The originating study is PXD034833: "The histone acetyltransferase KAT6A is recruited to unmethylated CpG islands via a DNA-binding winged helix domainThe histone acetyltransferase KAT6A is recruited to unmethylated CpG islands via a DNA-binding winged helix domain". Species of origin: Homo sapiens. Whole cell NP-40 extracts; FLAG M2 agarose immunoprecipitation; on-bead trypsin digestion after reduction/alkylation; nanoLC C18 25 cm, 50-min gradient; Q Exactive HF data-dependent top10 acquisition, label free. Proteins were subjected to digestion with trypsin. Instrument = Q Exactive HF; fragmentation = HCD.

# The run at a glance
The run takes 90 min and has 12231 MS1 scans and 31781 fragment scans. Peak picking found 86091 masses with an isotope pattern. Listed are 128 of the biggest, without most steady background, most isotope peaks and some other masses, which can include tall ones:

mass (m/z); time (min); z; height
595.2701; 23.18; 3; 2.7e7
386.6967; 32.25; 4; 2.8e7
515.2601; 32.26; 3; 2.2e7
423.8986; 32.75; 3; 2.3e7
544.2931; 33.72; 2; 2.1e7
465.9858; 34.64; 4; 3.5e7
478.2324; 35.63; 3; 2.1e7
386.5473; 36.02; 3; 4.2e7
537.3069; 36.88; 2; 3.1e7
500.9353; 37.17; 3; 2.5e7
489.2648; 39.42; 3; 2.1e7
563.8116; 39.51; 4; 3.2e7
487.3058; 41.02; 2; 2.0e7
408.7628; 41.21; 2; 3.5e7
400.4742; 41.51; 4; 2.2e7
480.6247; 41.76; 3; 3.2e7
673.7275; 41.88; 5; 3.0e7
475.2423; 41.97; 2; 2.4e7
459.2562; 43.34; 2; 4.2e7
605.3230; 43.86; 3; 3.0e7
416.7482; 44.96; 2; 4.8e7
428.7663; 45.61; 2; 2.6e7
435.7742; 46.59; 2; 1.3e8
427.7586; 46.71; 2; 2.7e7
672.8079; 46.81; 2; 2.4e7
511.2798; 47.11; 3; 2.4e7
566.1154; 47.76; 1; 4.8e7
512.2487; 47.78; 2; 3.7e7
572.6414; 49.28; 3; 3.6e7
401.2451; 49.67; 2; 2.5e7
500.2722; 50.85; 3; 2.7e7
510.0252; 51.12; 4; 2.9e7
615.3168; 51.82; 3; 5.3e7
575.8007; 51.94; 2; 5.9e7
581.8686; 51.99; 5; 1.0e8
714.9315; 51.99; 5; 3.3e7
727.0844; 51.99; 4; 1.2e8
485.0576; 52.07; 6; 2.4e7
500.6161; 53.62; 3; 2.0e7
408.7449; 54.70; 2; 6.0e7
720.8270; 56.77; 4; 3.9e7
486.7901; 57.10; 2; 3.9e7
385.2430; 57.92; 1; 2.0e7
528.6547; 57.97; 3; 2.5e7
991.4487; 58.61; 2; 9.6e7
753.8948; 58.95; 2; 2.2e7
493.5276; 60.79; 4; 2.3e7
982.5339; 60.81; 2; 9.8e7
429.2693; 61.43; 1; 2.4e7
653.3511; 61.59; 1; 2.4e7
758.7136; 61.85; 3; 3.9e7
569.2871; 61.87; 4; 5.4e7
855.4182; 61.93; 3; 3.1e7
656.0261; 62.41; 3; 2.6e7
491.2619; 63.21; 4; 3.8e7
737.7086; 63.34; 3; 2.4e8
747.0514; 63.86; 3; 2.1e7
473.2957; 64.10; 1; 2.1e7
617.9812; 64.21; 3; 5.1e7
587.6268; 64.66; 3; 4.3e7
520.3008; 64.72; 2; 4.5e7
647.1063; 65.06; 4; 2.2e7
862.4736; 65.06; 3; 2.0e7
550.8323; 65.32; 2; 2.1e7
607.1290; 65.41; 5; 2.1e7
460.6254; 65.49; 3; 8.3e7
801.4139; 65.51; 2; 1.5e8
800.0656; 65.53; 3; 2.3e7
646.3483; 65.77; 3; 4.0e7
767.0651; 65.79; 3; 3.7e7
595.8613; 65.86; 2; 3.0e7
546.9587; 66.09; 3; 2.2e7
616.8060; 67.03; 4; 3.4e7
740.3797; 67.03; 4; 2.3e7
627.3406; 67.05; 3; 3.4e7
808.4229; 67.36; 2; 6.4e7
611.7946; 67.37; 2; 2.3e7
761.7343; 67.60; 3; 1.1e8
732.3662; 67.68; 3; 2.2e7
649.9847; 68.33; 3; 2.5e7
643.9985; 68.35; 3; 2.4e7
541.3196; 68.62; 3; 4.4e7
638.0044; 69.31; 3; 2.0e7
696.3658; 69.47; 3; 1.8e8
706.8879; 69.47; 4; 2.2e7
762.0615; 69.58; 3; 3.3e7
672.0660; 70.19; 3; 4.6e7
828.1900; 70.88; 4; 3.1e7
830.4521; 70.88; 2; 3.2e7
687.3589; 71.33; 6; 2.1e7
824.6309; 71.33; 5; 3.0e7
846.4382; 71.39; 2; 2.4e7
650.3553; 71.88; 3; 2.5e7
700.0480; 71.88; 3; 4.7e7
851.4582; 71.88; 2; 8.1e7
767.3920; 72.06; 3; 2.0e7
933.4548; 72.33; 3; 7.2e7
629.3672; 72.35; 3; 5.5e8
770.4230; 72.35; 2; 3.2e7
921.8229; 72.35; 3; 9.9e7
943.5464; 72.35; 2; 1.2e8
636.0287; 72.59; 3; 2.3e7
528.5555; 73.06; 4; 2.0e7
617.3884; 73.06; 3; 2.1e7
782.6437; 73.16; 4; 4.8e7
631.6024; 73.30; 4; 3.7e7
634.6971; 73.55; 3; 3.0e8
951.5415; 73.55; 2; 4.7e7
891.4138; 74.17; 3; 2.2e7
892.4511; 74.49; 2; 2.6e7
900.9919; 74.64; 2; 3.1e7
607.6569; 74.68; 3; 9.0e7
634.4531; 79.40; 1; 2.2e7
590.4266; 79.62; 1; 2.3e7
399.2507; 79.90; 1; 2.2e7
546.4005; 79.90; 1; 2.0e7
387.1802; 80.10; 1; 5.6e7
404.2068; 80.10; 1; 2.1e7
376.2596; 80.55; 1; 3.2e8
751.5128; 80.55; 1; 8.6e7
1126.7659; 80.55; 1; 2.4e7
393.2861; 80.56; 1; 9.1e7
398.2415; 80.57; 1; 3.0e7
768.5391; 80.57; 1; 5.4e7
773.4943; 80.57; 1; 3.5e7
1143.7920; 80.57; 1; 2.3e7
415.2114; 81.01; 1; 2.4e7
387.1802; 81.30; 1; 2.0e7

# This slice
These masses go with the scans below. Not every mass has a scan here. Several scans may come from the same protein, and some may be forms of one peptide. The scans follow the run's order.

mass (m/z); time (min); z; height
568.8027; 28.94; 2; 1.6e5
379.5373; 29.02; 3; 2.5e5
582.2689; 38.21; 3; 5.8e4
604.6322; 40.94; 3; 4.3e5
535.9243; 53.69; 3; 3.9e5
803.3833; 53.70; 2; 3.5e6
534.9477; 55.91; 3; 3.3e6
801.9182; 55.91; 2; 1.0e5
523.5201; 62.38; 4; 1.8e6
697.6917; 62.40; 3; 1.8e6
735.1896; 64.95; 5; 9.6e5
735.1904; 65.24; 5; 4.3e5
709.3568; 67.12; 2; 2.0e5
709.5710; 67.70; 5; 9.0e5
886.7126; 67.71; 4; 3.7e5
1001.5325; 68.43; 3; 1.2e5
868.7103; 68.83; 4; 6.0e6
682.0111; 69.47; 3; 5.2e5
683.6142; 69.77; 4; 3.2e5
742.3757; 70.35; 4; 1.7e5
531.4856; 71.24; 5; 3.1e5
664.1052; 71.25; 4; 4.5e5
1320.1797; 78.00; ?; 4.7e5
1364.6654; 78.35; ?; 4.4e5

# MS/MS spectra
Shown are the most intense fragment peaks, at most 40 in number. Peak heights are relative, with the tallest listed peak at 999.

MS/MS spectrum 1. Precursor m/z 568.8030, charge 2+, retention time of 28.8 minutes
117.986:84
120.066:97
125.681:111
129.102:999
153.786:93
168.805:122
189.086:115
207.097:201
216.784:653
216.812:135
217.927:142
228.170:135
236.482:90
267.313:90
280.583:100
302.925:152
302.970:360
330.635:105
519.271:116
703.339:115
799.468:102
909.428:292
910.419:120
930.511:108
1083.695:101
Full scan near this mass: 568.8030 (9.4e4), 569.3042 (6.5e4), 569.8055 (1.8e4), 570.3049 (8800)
Peak labels:
- 120.066: y1 +T
- 207.097: y2 +S
- 909.428: y9
- 519.271: y10++ +K
- 228.170: b2 +VK
- 799.468: b8
- 930.511: b9 +M
- 189.086: y2-H2O
Peptide candidates:
1. VKGEKSGLMST [99%]
Protein: U4/U6 small nuclear ribonucleoprotein Prp31 (PRPF31, Q8WWY3)

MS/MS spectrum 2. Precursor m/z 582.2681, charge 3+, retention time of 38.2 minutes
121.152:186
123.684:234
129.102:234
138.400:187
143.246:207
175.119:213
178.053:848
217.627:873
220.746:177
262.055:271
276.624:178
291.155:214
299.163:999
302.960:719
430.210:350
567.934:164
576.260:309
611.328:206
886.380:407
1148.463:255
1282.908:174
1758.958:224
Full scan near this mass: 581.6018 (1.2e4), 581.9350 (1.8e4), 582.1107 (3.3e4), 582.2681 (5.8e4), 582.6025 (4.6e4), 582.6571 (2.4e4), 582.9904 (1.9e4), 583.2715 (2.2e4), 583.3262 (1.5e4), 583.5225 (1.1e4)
Peak labels:
- 175.119: y1 +R
- 299.163: y4++ +HRE
- 430.210: y6++ +FD
- 886.380: b7
- 1148.463: b9 +FD
- 576.260: precursor-H2O+++
Peptide candidates:
1. (pyro)-QQNRFNDFDHRER [80%]
Protein: SAFB-like transcription modulator (SLTM, Q9NWH9), if the peptide is right

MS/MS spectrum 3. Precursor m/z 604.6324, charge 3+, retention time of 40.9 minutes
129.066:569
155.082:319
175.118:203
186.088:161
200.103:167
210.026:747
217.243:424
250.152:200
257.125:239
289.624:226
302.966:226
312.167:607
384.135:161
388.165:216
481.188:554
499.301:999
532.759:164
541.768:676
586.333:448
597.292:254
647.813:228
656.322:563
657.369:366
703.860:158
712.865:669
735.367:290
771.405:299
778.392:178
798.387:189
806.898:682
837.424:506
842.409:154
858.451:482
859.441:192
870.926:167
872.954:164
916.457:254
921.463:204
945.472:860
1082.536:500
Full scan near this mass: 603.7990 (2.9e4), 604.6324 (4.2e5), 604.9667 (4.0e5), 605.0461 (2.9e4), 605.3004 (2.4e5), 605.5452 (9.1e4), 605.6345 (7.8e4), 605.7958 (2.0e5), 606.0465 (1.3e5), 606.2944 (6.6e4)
Peak labels:
- 175.118: y1 +R
- 499.301: y4 +PIN
- 250.152: y4++
- 586.333: y5 +S
- 657.369: y6 +A
- 771.405: y7 +N
- 858.451: y8 +S
- 945.472: y9 +S
- 1082.536: y10 +H
- 541.768: y10++
- 656.322: y12++ +TQ
- 712.865: y13++ +I
- 778.392: y14++ +M
- 806.898: y15++ +G
- 842.409: y16++ +A
- 870.926: y17++ +G
- 129.066: b2 +AG
- 200.103: b3 +A
- 257.125: b4 +G
- 388.165: b5 +M
- 532.759: y10-H2O++
- 597.292: y11-NH3++
- 647.813: y12-NH3++
- 703.860: y13-H2O++
- 798.387: y15-NH3++
- 186.088: internal-NA
Peptide candidates:
1. AGAGMITQHSSNASPINR [99%]
Protein: SAFB-like transcription modulator (SLTM, Q9NWH9)

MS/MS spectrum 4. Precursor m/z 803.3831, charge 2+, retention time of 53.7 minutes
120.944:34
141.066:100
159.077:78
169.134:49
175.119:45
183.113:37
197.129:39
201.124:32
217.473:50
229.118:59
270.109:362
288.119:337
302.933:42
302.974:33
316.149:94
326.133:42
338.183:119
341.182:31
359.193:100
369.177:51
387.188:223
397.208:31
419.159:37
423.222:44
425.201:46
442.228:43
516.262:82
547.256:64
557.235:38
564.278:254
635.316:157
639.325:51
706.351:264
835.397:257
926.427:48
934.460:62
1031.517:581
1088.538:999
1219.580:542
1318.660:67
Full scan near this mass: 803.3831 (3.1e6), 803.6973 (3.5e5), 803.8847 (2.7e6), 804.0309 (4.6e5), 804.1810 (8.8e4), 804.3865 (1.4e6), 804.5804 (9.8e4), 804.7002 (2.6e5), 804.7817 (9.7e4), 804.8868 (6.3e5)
Peak labels:
- 175.119: y1 +R
- 338.183: y2 +Y
- 564.278: y4 +PE
- 635.316: y5 +A
- 706.351: y6 +A
- 835.397: y7 +E
- 934.460: y8 +V
- 1031.517: y9 +P
- 516.262: y9++
- 1088.538: y10 +G
- 1219.580: y11 +M
- 1318.660: y12 +V
- 159.077: b2 +AS
- 288.119: b3 +E
- 387.188: b4 +V
- 547.256: y4-NH3
- 141.066: b2-H2O
- 270.109: b3-H2O
- 369.177: b4-H2O
- 557.235: b6-H2O
- 359.193: a4
- 169.134: internal-PV-CO
- 197.129: internal-PV
- 201.124: internal-EV-CO
- 229.118: internal-EV
- 316.149: internal-SEV
- 397.208: internal-PVEA
Peptide candidates:
1. ASEVMGPVEAAPEYR [99%]
Protein: U4/U6 small nuclear ribonucleoprotein Prp31 (PRPF31, Q8WWY3)

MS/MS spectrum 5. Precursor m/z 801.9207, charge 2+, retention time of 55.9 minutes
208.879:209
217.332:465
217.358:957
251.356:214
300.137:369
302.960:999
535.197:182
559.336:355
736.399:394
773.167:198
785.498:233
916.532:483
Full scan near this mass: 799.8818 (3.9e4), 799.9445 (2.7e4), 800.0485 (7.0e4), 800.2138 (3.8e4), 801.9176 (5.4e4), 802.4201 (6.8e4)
Peak labels:
- 559.336: y5
- 785.498: y7 +LL
- 916.532: y8 +M
- 736.399: y13++
- 300.137: b3 +MPA
Peptide candidates:
1. MPAC(cam)NIMLLGAQRK [90%]
Protein: U4/U6 small nuclear ribonucleoprotein Prp31 (PRPF31, Q8WWY3)

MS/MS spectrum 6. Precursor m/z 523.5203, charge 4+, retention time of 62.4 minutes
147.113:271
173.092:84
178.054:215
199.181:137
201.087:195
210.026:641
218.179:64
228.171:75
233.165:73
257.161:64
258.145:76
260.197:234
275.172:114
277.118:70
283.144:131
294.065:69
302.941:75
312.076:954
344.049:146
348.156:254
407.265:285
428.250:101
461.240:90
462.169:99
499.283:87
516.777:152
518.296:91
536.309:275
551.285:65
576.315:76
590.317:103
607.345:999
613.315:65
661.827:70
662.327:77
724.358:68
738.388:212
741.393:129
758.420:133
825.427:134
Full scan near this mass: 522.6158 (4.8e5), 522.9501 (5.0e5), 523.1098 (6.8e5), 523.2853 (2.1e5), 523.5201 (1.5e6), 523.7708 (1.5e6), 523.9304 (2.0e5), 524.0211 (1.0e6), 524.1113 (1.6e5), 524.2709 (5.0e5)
Peak labels:
- 147.113: y1 +K
- 260.197: y2 +L
- 407.265: y3 +F
- 536.309: y4 +E
- 607.345: y5 +A
- 738.388: y6 +M
- 825.427: y7 +S
- 228.171: b2 +KV
- 428.250: b4 +AE
- 499.283: b5 +A
- 741.393: b7 +NQ
- 516.777: b9++ +KY
- 590.317: b10++ +F
- 518.296: y4-H2O
- 724.358: b7-NH3
- 173.092: internal-AE-CO
- 201.087: internal-AE
- 257.161: internal-QK
- 277.118: internal-EF
- 348.156: internal-AEF
- 461.240: internal-AEFL
Peptide candidates:
1. KVAEANQKYFSSMAEFLK [99%]
Protein: U4/U6 small nuclear ribonucleoprotein Prp31 (PRPF31, Q8WWY3)

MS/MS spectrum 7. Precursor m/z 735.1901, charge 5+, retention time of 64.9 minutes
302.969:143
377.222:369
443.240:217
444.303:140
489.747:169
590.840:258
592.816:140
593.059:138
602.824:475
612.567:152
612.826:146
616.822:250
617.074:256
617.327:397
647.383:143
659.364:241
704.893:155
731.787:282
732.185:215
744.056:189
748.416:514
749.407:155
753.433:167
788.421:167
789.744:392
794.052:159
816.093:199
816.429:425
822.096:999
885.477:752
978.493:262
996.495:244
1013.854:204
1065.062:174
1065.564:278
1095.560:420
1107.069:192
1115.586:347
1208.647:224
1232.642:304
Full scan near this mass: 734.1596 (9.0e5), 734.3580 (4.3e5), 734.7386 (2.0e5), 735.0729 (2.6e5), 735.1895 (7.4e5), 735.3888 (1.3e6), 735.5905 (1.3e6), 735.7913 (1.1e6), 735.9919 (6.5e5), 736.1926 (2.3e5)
Peak labels:
- 444.303: y3 +LRR
- 753.433: y6 +PPD
- 377.222: y6++
- 590.840: y10++
- 647.383: y11++ +I
- 704.893: y12++ +D
- 748.416: y13++ +S
- 1065.062: y18++
- 1115.586: y19++ +T
- 744.056: y19+++
- 789.744: y20+++ +H
- 1232.642: y21++ +P
- 822.096: y21+++
- 996.495: b10
- 1095.560: b11 +V
- 1208.647: b12 +L
- 1107.069: y19-NH3++
- 617.327: b6-NH3
- 978.493: b10-H2O
- 489.747: b10-H2O++
- 731.787: precursor-NH3^5
- 1065.564: y18++ M+1
Peptide candidates:
1. KTLSGFSSTSVLPHTGYIYHSDIVQSLPPDLRR [90%]
Protein: U4/U6 small nuclear ribonucleoprotein Prp31 (PRPF31, Q8WWY3)

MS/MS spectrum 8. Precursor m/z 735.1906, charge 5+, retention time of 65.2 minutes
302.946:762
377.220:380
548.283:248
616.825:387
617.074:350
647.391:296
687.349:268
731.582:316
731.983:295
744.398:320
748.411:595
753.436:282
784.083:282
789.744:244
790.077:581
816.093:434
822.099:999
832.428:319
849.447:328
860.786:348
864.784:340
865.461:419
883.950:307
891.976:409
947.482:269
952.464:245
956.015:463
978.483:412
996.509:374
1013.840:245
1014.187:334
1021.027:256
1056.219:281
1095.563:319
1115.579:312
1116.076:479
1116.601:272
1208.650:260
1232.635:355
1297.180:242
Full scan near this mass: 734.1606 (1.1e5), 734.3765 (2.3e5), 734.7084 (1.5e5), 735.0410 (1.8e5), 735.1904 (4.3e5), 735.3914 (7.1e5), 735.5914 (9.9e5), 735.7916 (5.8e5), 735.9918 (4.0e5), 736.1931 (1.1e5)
Same precursor as scan 7 and at about the same time. Shared peaks include scan 7's y6, y6++, y11++, y13++, y19++, y20+++, y21++ and y21+++.
Peak labels:
- 753.436: y6
- 377.220: y6++
- 647.391: y11++
- 748.411: y13++ +SD
- 1115.579: y19++
- 789.744: y20+++ +H
- 1232.635: y21++ +P
- 822.099: y21+++
- 996.509: b10
- 1095.563: b11 +V
- 548.283: b11++
- 1208.650: b12 +L
- 978.483: b10-H2O
- 731.582: precursor-H2O^5
- 790.077: y20+++ M+1
- 1116.076: y19++ M+1
Peptide candidates:
1. KTLSGFSSTSVLPHTGYIYHSDIVQSLPPDLRR [90%]
Protein: U4/U6 small nuclear ribonucleoprotein Prp31 (PRPF31, Q8WWY3)

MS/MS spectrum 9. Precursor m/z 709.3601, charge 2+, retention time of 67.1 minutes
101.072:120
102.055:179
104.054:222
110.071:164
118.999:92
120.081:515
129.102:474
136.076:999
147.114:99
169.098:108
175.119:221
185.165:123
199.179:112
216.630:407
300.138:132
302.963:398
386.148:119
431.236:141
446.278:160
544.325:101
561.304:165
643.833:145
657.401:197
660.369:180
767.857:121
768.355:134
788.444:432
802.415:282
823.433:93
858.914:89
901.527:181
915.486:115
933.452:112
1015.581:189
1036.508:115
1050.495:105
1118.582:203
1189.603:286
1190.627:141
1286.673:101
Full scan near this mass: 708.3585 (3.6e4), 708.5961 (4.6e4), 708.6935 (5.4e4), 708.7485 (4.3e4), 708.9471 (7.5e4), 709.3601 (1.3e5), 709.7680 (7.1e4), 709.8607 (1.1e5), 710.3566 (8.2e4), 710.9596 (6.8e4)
Peak labels:
- 175.119: y1 +R
- 431.236: y4 +GAQ
- 544.325: y5 +L
- 657.401: y6 +L
- 788.444: y7 +M
- 901.527: y8 +I
- 1015.581: y9 +N
- 1118.582: y10 +C
- 1189.603: y11 +A
- 1286.673: y12 +P
- 643.833: y12++
- 300.138: b3 +MPA
- 386.148: internal-PACN
- 101.072: imm. Q
- 104.054: imm. M
Peptide candidates:
1. MPACNIMLLGAQR [99%]
Protein: U4/U6 small nuclear ribonucleoprotein Prp31 (PRPF31, Q8WWY3)

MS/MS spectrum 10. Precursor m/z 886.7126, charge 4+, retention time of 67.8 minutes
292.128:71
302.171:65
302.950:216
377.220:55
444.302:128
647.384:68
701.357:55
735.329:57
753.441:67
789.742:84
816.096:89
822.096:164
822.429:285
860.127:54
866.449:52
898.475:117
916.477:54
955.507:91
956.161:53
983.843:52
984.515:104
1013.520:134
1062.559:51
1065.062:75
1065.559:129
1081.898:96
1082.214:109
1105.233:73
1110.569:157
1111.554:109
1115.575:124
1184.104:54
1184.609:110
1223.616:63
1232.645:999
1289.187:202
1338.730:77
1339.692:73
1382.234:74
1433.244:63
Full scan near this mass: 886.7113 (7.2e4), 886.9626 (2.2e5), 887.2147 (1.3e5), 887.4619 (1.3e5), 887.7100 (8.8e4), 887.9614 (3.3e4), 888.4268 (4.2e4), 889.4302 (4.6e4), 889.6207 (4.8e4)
Relative to scan 7, the neutral mass is about 128.09 Da lighter. Shared peaks include that scan's y6, y6++, y11++, y18++, y19++, y20+++, y21++ and y21+++.
Peak labels:
- 444.302: y3 +LRR
- 753.441: y6 +PPD
- 377.220: y6++
- 647.384: y11++
- 898.475: y15++
- 1065.062: y18++ +GYI
- 1115.575: y19++ +T
- 1184.104: y20++ +H
- 789.742: y20+++
- 1232.645: y21++ +P
- 822.096: y21+++
- 1289.187: y22++ +L
- 1338.730: y23++ +V
- 1382.234: y24++ +S
- 955.507: y25+++ +T
- 984.515: y26+++ +S
- 1013.520: y27+++ +S
- 1062.559: y28+++ +F
- 1110.569: y30+++ +SG
- 302.171: b3 +TLS
- 1223.616: y21-H2O++
- 292.128: internal-SGF
- 822.429: y21+++ M+1
- 1065.559: y18++ M+1
- 1184.609: y20++ M+1
Peptide candidates:
1. TLSGFSSTSVLPHTGYIYHSDIVQSLPPDLRR [99%]
Protein: U4/U6 small nuclear ribonucleoprotein Prp31 (PRPF31, Q8WWY3)

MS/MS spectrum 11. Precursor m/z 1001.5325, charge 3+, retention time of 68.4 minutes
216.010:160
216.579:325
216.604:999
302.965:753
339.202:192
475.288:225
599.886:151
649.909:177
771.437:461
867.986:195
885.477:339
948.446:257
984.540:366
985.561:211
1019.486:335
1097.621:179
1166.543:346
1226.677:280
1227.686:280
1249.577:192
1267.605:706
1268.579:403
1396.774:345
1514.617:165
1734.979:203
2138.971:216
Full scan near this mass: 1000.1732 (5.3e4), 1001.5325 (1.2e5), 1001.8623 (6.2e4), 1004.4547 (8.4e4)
Peak labels:
- 475.288: y4
- 771.437: y7 +PQA
- 885.477: y8 +N
- 984.540: y9 +V
- 1097.621: y10 +I
- 1226.677: y11 +E
- 1396.774: y13 +GL
- 1734.979: y16 +PLQ
- 867.986: y16++
- 948.446: b10
- 1019.486: b11 +A
- 1166.543: b12 +F
- 1267.605: b13 +T
- 1249.577: b13-H2O
- 339.202: internal-PLQ
- 1227.686: y11 M+1
Peptide candidates:
1. DRSSGTASSVAFTPLQGLEIVNPQAAEKK selected as M+1 [90%]
Protein: U4/U6 small nuclear ribonucleoprotein Prp31 (PRPF31, Q8WWY3)

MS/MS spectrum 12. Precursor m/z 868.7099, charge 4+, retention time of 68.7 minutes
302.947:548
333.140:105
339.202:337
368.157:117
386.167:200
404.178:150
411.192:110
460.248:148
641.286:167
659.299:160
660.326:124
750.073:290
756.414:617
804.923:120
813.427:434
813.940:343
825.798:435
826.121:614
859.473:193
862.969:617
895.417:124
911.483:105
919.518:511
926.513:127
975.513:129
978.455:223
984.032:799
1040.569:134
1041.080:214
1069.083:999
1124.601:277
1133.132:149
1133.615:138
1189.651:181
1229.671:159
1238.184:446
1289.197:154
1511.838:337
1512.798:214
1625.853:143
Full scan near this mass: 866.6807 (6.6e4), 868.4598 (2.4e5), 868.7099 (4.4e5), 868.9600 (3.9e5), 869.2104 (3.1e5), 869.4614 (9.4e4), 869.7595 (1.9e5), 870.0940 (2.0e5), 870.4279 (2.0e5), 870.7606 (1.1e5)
Peak labels:
- 460.248: y4
- 660.326: y6 +AE
- 339.202: y9+++ +KKV
- 1511.838: y14
- 756.414: y14++
- 1625.853: y15 +N
- 813.427: y15++
- 862.969: y16++ +V
- 919.518: y17++ +I
- 984.032: y18++ +E
- 1040.569: y19++ +L
- 1069.083: y20++ +G
- 1133.132: y21++ +Q
- 1189.651: y22++ +L
- 1238.184: y23++ +P
- 825.798: y23+++
- 859.473: y24+++ +T
- 333.140: b4
- 404.178: b5 +A
- 895.417: b10
- 804.923: y15-NH3++
- 975.513: y18-NH3++
- 1124.601: y21-NH3++
- 1229.671: y23-NH3++
- 386.167: b5-H2O
- 659.299: b8-H2O
- 978.455: b11-H2O
Peptide candidates:
1. SSGTASSVAFTPLQGLEIVNPQAAEKKVAEANQK selected as M+1 [90%]
Protein: U4/U6 small nuclear ribonucleoprotein Prp31 (PRPF31, Q8WWY3)

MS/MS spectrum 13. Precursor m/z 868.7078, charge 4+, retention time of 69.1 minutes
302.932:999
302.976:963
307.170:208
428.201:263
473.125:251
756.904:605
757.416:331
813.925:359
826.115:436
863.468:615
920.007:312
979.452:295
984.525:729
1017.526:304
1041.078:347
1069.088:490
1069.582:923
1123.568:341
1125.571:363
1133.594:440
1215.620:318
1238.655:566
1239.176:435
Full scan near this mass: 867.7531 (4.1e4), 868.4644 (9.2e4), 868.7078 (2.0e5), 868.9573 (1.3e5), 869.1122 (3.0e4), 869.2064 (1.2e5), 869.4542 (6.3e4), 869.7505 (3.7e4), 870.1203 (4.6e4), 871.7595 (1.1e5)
Peak labels:
- 756.904: y14++
- 813.925: y15++ +N
- 863.468: y16++ +V
- 920.007: y17++ +I
- 984.525: y18++ +E
- 1041.078: y19++ +L
- 1069.582: y20++ +G
- 1133.594: y21++ +Q
- 1238.655: y23++ +PL
- 826.115: y23+++
Peptide candidates:
1. SSGTASSVAFTPLQGLEIVNPQAAEKKVAEAN(deam)QK [30%]
2. SSGTASSVAFTPLQGLEIVNPQAAEKKVAEANQ(deam)K [20%]
3. SSGTASSVAFTPLQGLEIVNPQ(deam)AAEKKVAEANQK [20%]
Protein: U4/U6 small nuclear ribonucleoprotein Prp31 (PRPF31, Q8WWY3), if the peptide is right

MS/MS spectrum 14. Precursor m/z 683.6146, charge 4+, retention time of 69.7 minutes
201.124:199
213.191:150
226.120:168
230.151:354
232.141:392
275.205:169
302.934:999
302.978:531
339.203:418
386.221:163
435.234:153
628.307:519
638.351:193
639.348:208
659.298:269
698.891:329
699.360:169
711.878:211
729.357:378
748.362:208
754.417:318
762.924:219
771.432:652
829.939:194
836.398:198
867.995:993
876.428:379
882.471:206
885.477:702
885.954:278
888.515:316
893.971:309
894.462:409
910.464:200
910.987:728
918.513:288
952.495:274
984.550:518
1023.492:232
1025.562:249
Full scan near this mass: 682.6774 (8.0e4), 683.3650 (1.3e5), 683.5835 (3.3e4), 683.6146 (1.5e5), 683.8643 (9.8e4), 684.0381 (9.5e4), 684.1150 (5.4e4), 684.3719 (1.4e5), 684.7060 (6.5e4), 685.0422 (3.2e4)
Peak labels:
- 275.205: y2 +KK
- 771.432: y7
- 386.221: y7++
- 885.477: y8 +N
- 984.550: y9 +V
- 698.891: y13++
- 762.924: y14++ +Q
- 867.995: y16++ +PL
- 918.513: y17++ +T
- 748.362: b9
- 754.417: y7-NH3
- 659.298: b8-H2O
- 339.203: internal-PLQ
- 638.351: internal-PLQGLE
Peptide candidates:
1. SSGTASSVAFTPLQGLEIVNPQAAEKK selected as M+1 [90%]
Protein: U4/U6 small nuclear ribonucleoprotein Prp31 (PRPF31, Q8WWY3)

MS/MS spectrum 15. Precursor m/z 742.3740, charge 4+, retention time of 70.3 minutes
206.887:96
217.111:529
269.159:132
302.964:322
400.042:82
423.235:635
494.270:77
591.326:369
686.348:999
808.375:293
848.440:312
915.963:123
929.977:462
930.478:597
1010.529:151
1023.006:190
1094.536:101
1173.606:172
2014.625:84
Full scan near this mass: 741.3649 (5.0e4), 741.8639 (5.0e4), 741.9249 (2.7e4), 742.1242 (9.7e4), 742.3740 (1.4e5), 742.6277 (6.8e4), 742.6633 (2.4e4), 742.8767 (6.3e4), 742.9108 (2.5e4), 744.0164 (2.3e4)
Peak labels:
- 269.159: y2 +HL
- 423.235: y4 +PG
- 494.270: y5 +A
- 591.326: y6 +P
- 808.375: y8 +GC(cam)
- 686.348: b6
- 848.440: b15++
- 929.977: b16++ +Y
- 1023.006: b17++ +W
- 930.478: b16++ M+1
Peptide candidates:
1. RVDTVDPPYPRSIAQYWLGC(cam)PAPGHL selected as M+1 [90%]
Protein: Vitronectin (VTN, P04004)

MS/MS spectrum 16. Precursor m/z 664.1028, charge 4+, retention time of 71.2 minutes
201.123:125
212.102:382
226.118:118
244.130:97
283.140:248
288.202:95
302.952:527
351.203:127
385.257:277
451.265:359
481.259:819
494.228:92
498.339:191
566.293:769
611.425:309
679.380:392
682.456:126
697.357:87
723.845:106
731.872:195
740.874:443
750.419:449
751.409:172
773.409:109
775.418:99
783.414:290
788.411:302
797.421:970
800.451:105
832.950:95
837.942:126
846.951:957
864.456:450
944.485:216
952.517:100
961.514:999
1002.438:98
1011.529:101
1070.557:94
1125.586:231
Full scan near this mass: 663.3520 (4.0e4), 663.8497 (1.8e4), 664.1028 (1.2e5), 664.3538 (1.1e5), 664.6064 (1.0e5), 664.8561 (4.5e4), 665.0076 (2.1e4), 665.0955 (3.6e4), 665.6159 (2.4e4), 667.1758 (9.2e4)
Peak labels:
- 288.202: y2 +IR
- 451.265: y3 +Y
- 566.293: y4 +D
- 679.380: y5 +L
- 750.419: y6 +A
- 864.456: y7 +N
- 961.514: y8 +P
- 481.259: y8++
- 244.130: b2 +DK
- 494.228: b4 +YS
- 697.357: b11++
- 740.874: b12++ +S
- 797.421: b13++ +L
- 846.951: b14++ +V
- 952.517: b16++ +PN
- 944.485: y8-NH3
- 226.118: b2-H2O
- 731.872: b12-H2O++
- 788.411: b13-H2O++
- 837.942: b14-H2O++
- 201.123: internal-SL
- 212.102: internal-PN
- 283.140: internal-PNA
Peptide candidates:
1. DKYSKRFPELESLVPNALDYIR [99%]
Protein: U4/U6 small nuclear ribonucleoprotein Prp31 (PRPF31, Q8WWY3)

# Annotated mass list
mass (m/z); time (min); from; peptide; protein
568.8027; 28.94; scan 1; VKGEKSGLMST; PRPF31
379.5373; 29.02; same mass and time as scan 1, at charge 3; VKGEKSGLMST; PRPF31
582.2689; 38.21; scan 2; (pyro)-QQNRFNDFDHRER (uncertain); SLTM, if the peptide is right
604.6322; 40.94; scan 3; AGAGMITQHSSNASPINR; SLTM
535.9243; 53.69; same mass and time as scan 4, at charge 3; ASEVMGPVEAAPEYR; PRPF31
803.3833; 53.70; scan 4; ASEVMGPVEAAPEYR; PRPF31
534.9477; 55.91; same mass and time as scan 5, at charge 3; MPAC(cam)NIMLLGAQRK; PRPF31
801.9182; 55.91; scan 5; MPAC(cam)NIMLLGAQRK; PRPF31
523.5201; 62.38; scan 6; KVAEANQKYFSSMAEFLK; PRPF31
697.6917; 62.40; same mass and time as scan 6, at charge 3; KVAEANQKYFSSMAEFLK; PRPF31
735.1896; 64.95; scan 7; KTLSGFSSTSVLPHTGYIYHSDIVQSLPPDLRR; PRPF31
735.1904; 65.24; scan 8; KTLSGFSSTSVLPHTGYIYHSDIVQSLPPDLRR; PRPF31
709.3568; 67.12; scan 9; MPACNIMLLGAQR; PRPF31
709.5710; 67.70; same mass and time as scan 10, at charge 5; TLSGFSSTSVLPHTGYIYHSDIVQSLPPDLRR; PRPF31
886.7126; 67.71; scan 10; TLSGFSSTSVLPHTGYIYHSDIVQSLPPDLRR; PRPF31
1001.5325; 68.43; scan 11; DRSSGTASSVAFTPLQGLEIVNPQAAEKK selected as M+1; PRPF31
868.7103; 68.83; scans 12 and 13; SSGTASSVAFTPLQGLEIVNPQAAEKKVAEANQK selected as M+1; PRPF31
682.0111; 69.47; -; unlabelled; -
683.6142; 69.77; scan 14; SSGTASSVAFTPLQGLEIVNPQAAEKK selected as M+1; PRPF31
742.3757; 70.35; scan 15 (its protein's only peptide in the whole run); RVDTVDPPYPRSIAQYWLGC(cam)PAPGHL selected as M+1; VTN (rests on one peptide)
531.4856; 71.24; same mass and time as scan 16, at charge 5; DKYSKRFPELESLVPNALDYIR; PRPF31
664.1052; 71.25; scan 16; DKYSKRFPELESLVPNALDYIR; PRPF31
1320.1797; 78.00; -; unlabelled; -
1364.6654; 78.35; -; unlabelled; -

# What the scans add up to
- Scans 1, 4, 5, 6, 7, 8, 9, 10, 11, 12, 14 and 16: 11 peptides of U4/U6 small nuclear ribonucleoprotein Prp31 (PRPF31, Q8WWY3). These scans cover residues 77-91, 116-137, 244-289 and 443-499 of its 499 residues. Scan 13 may belong here too.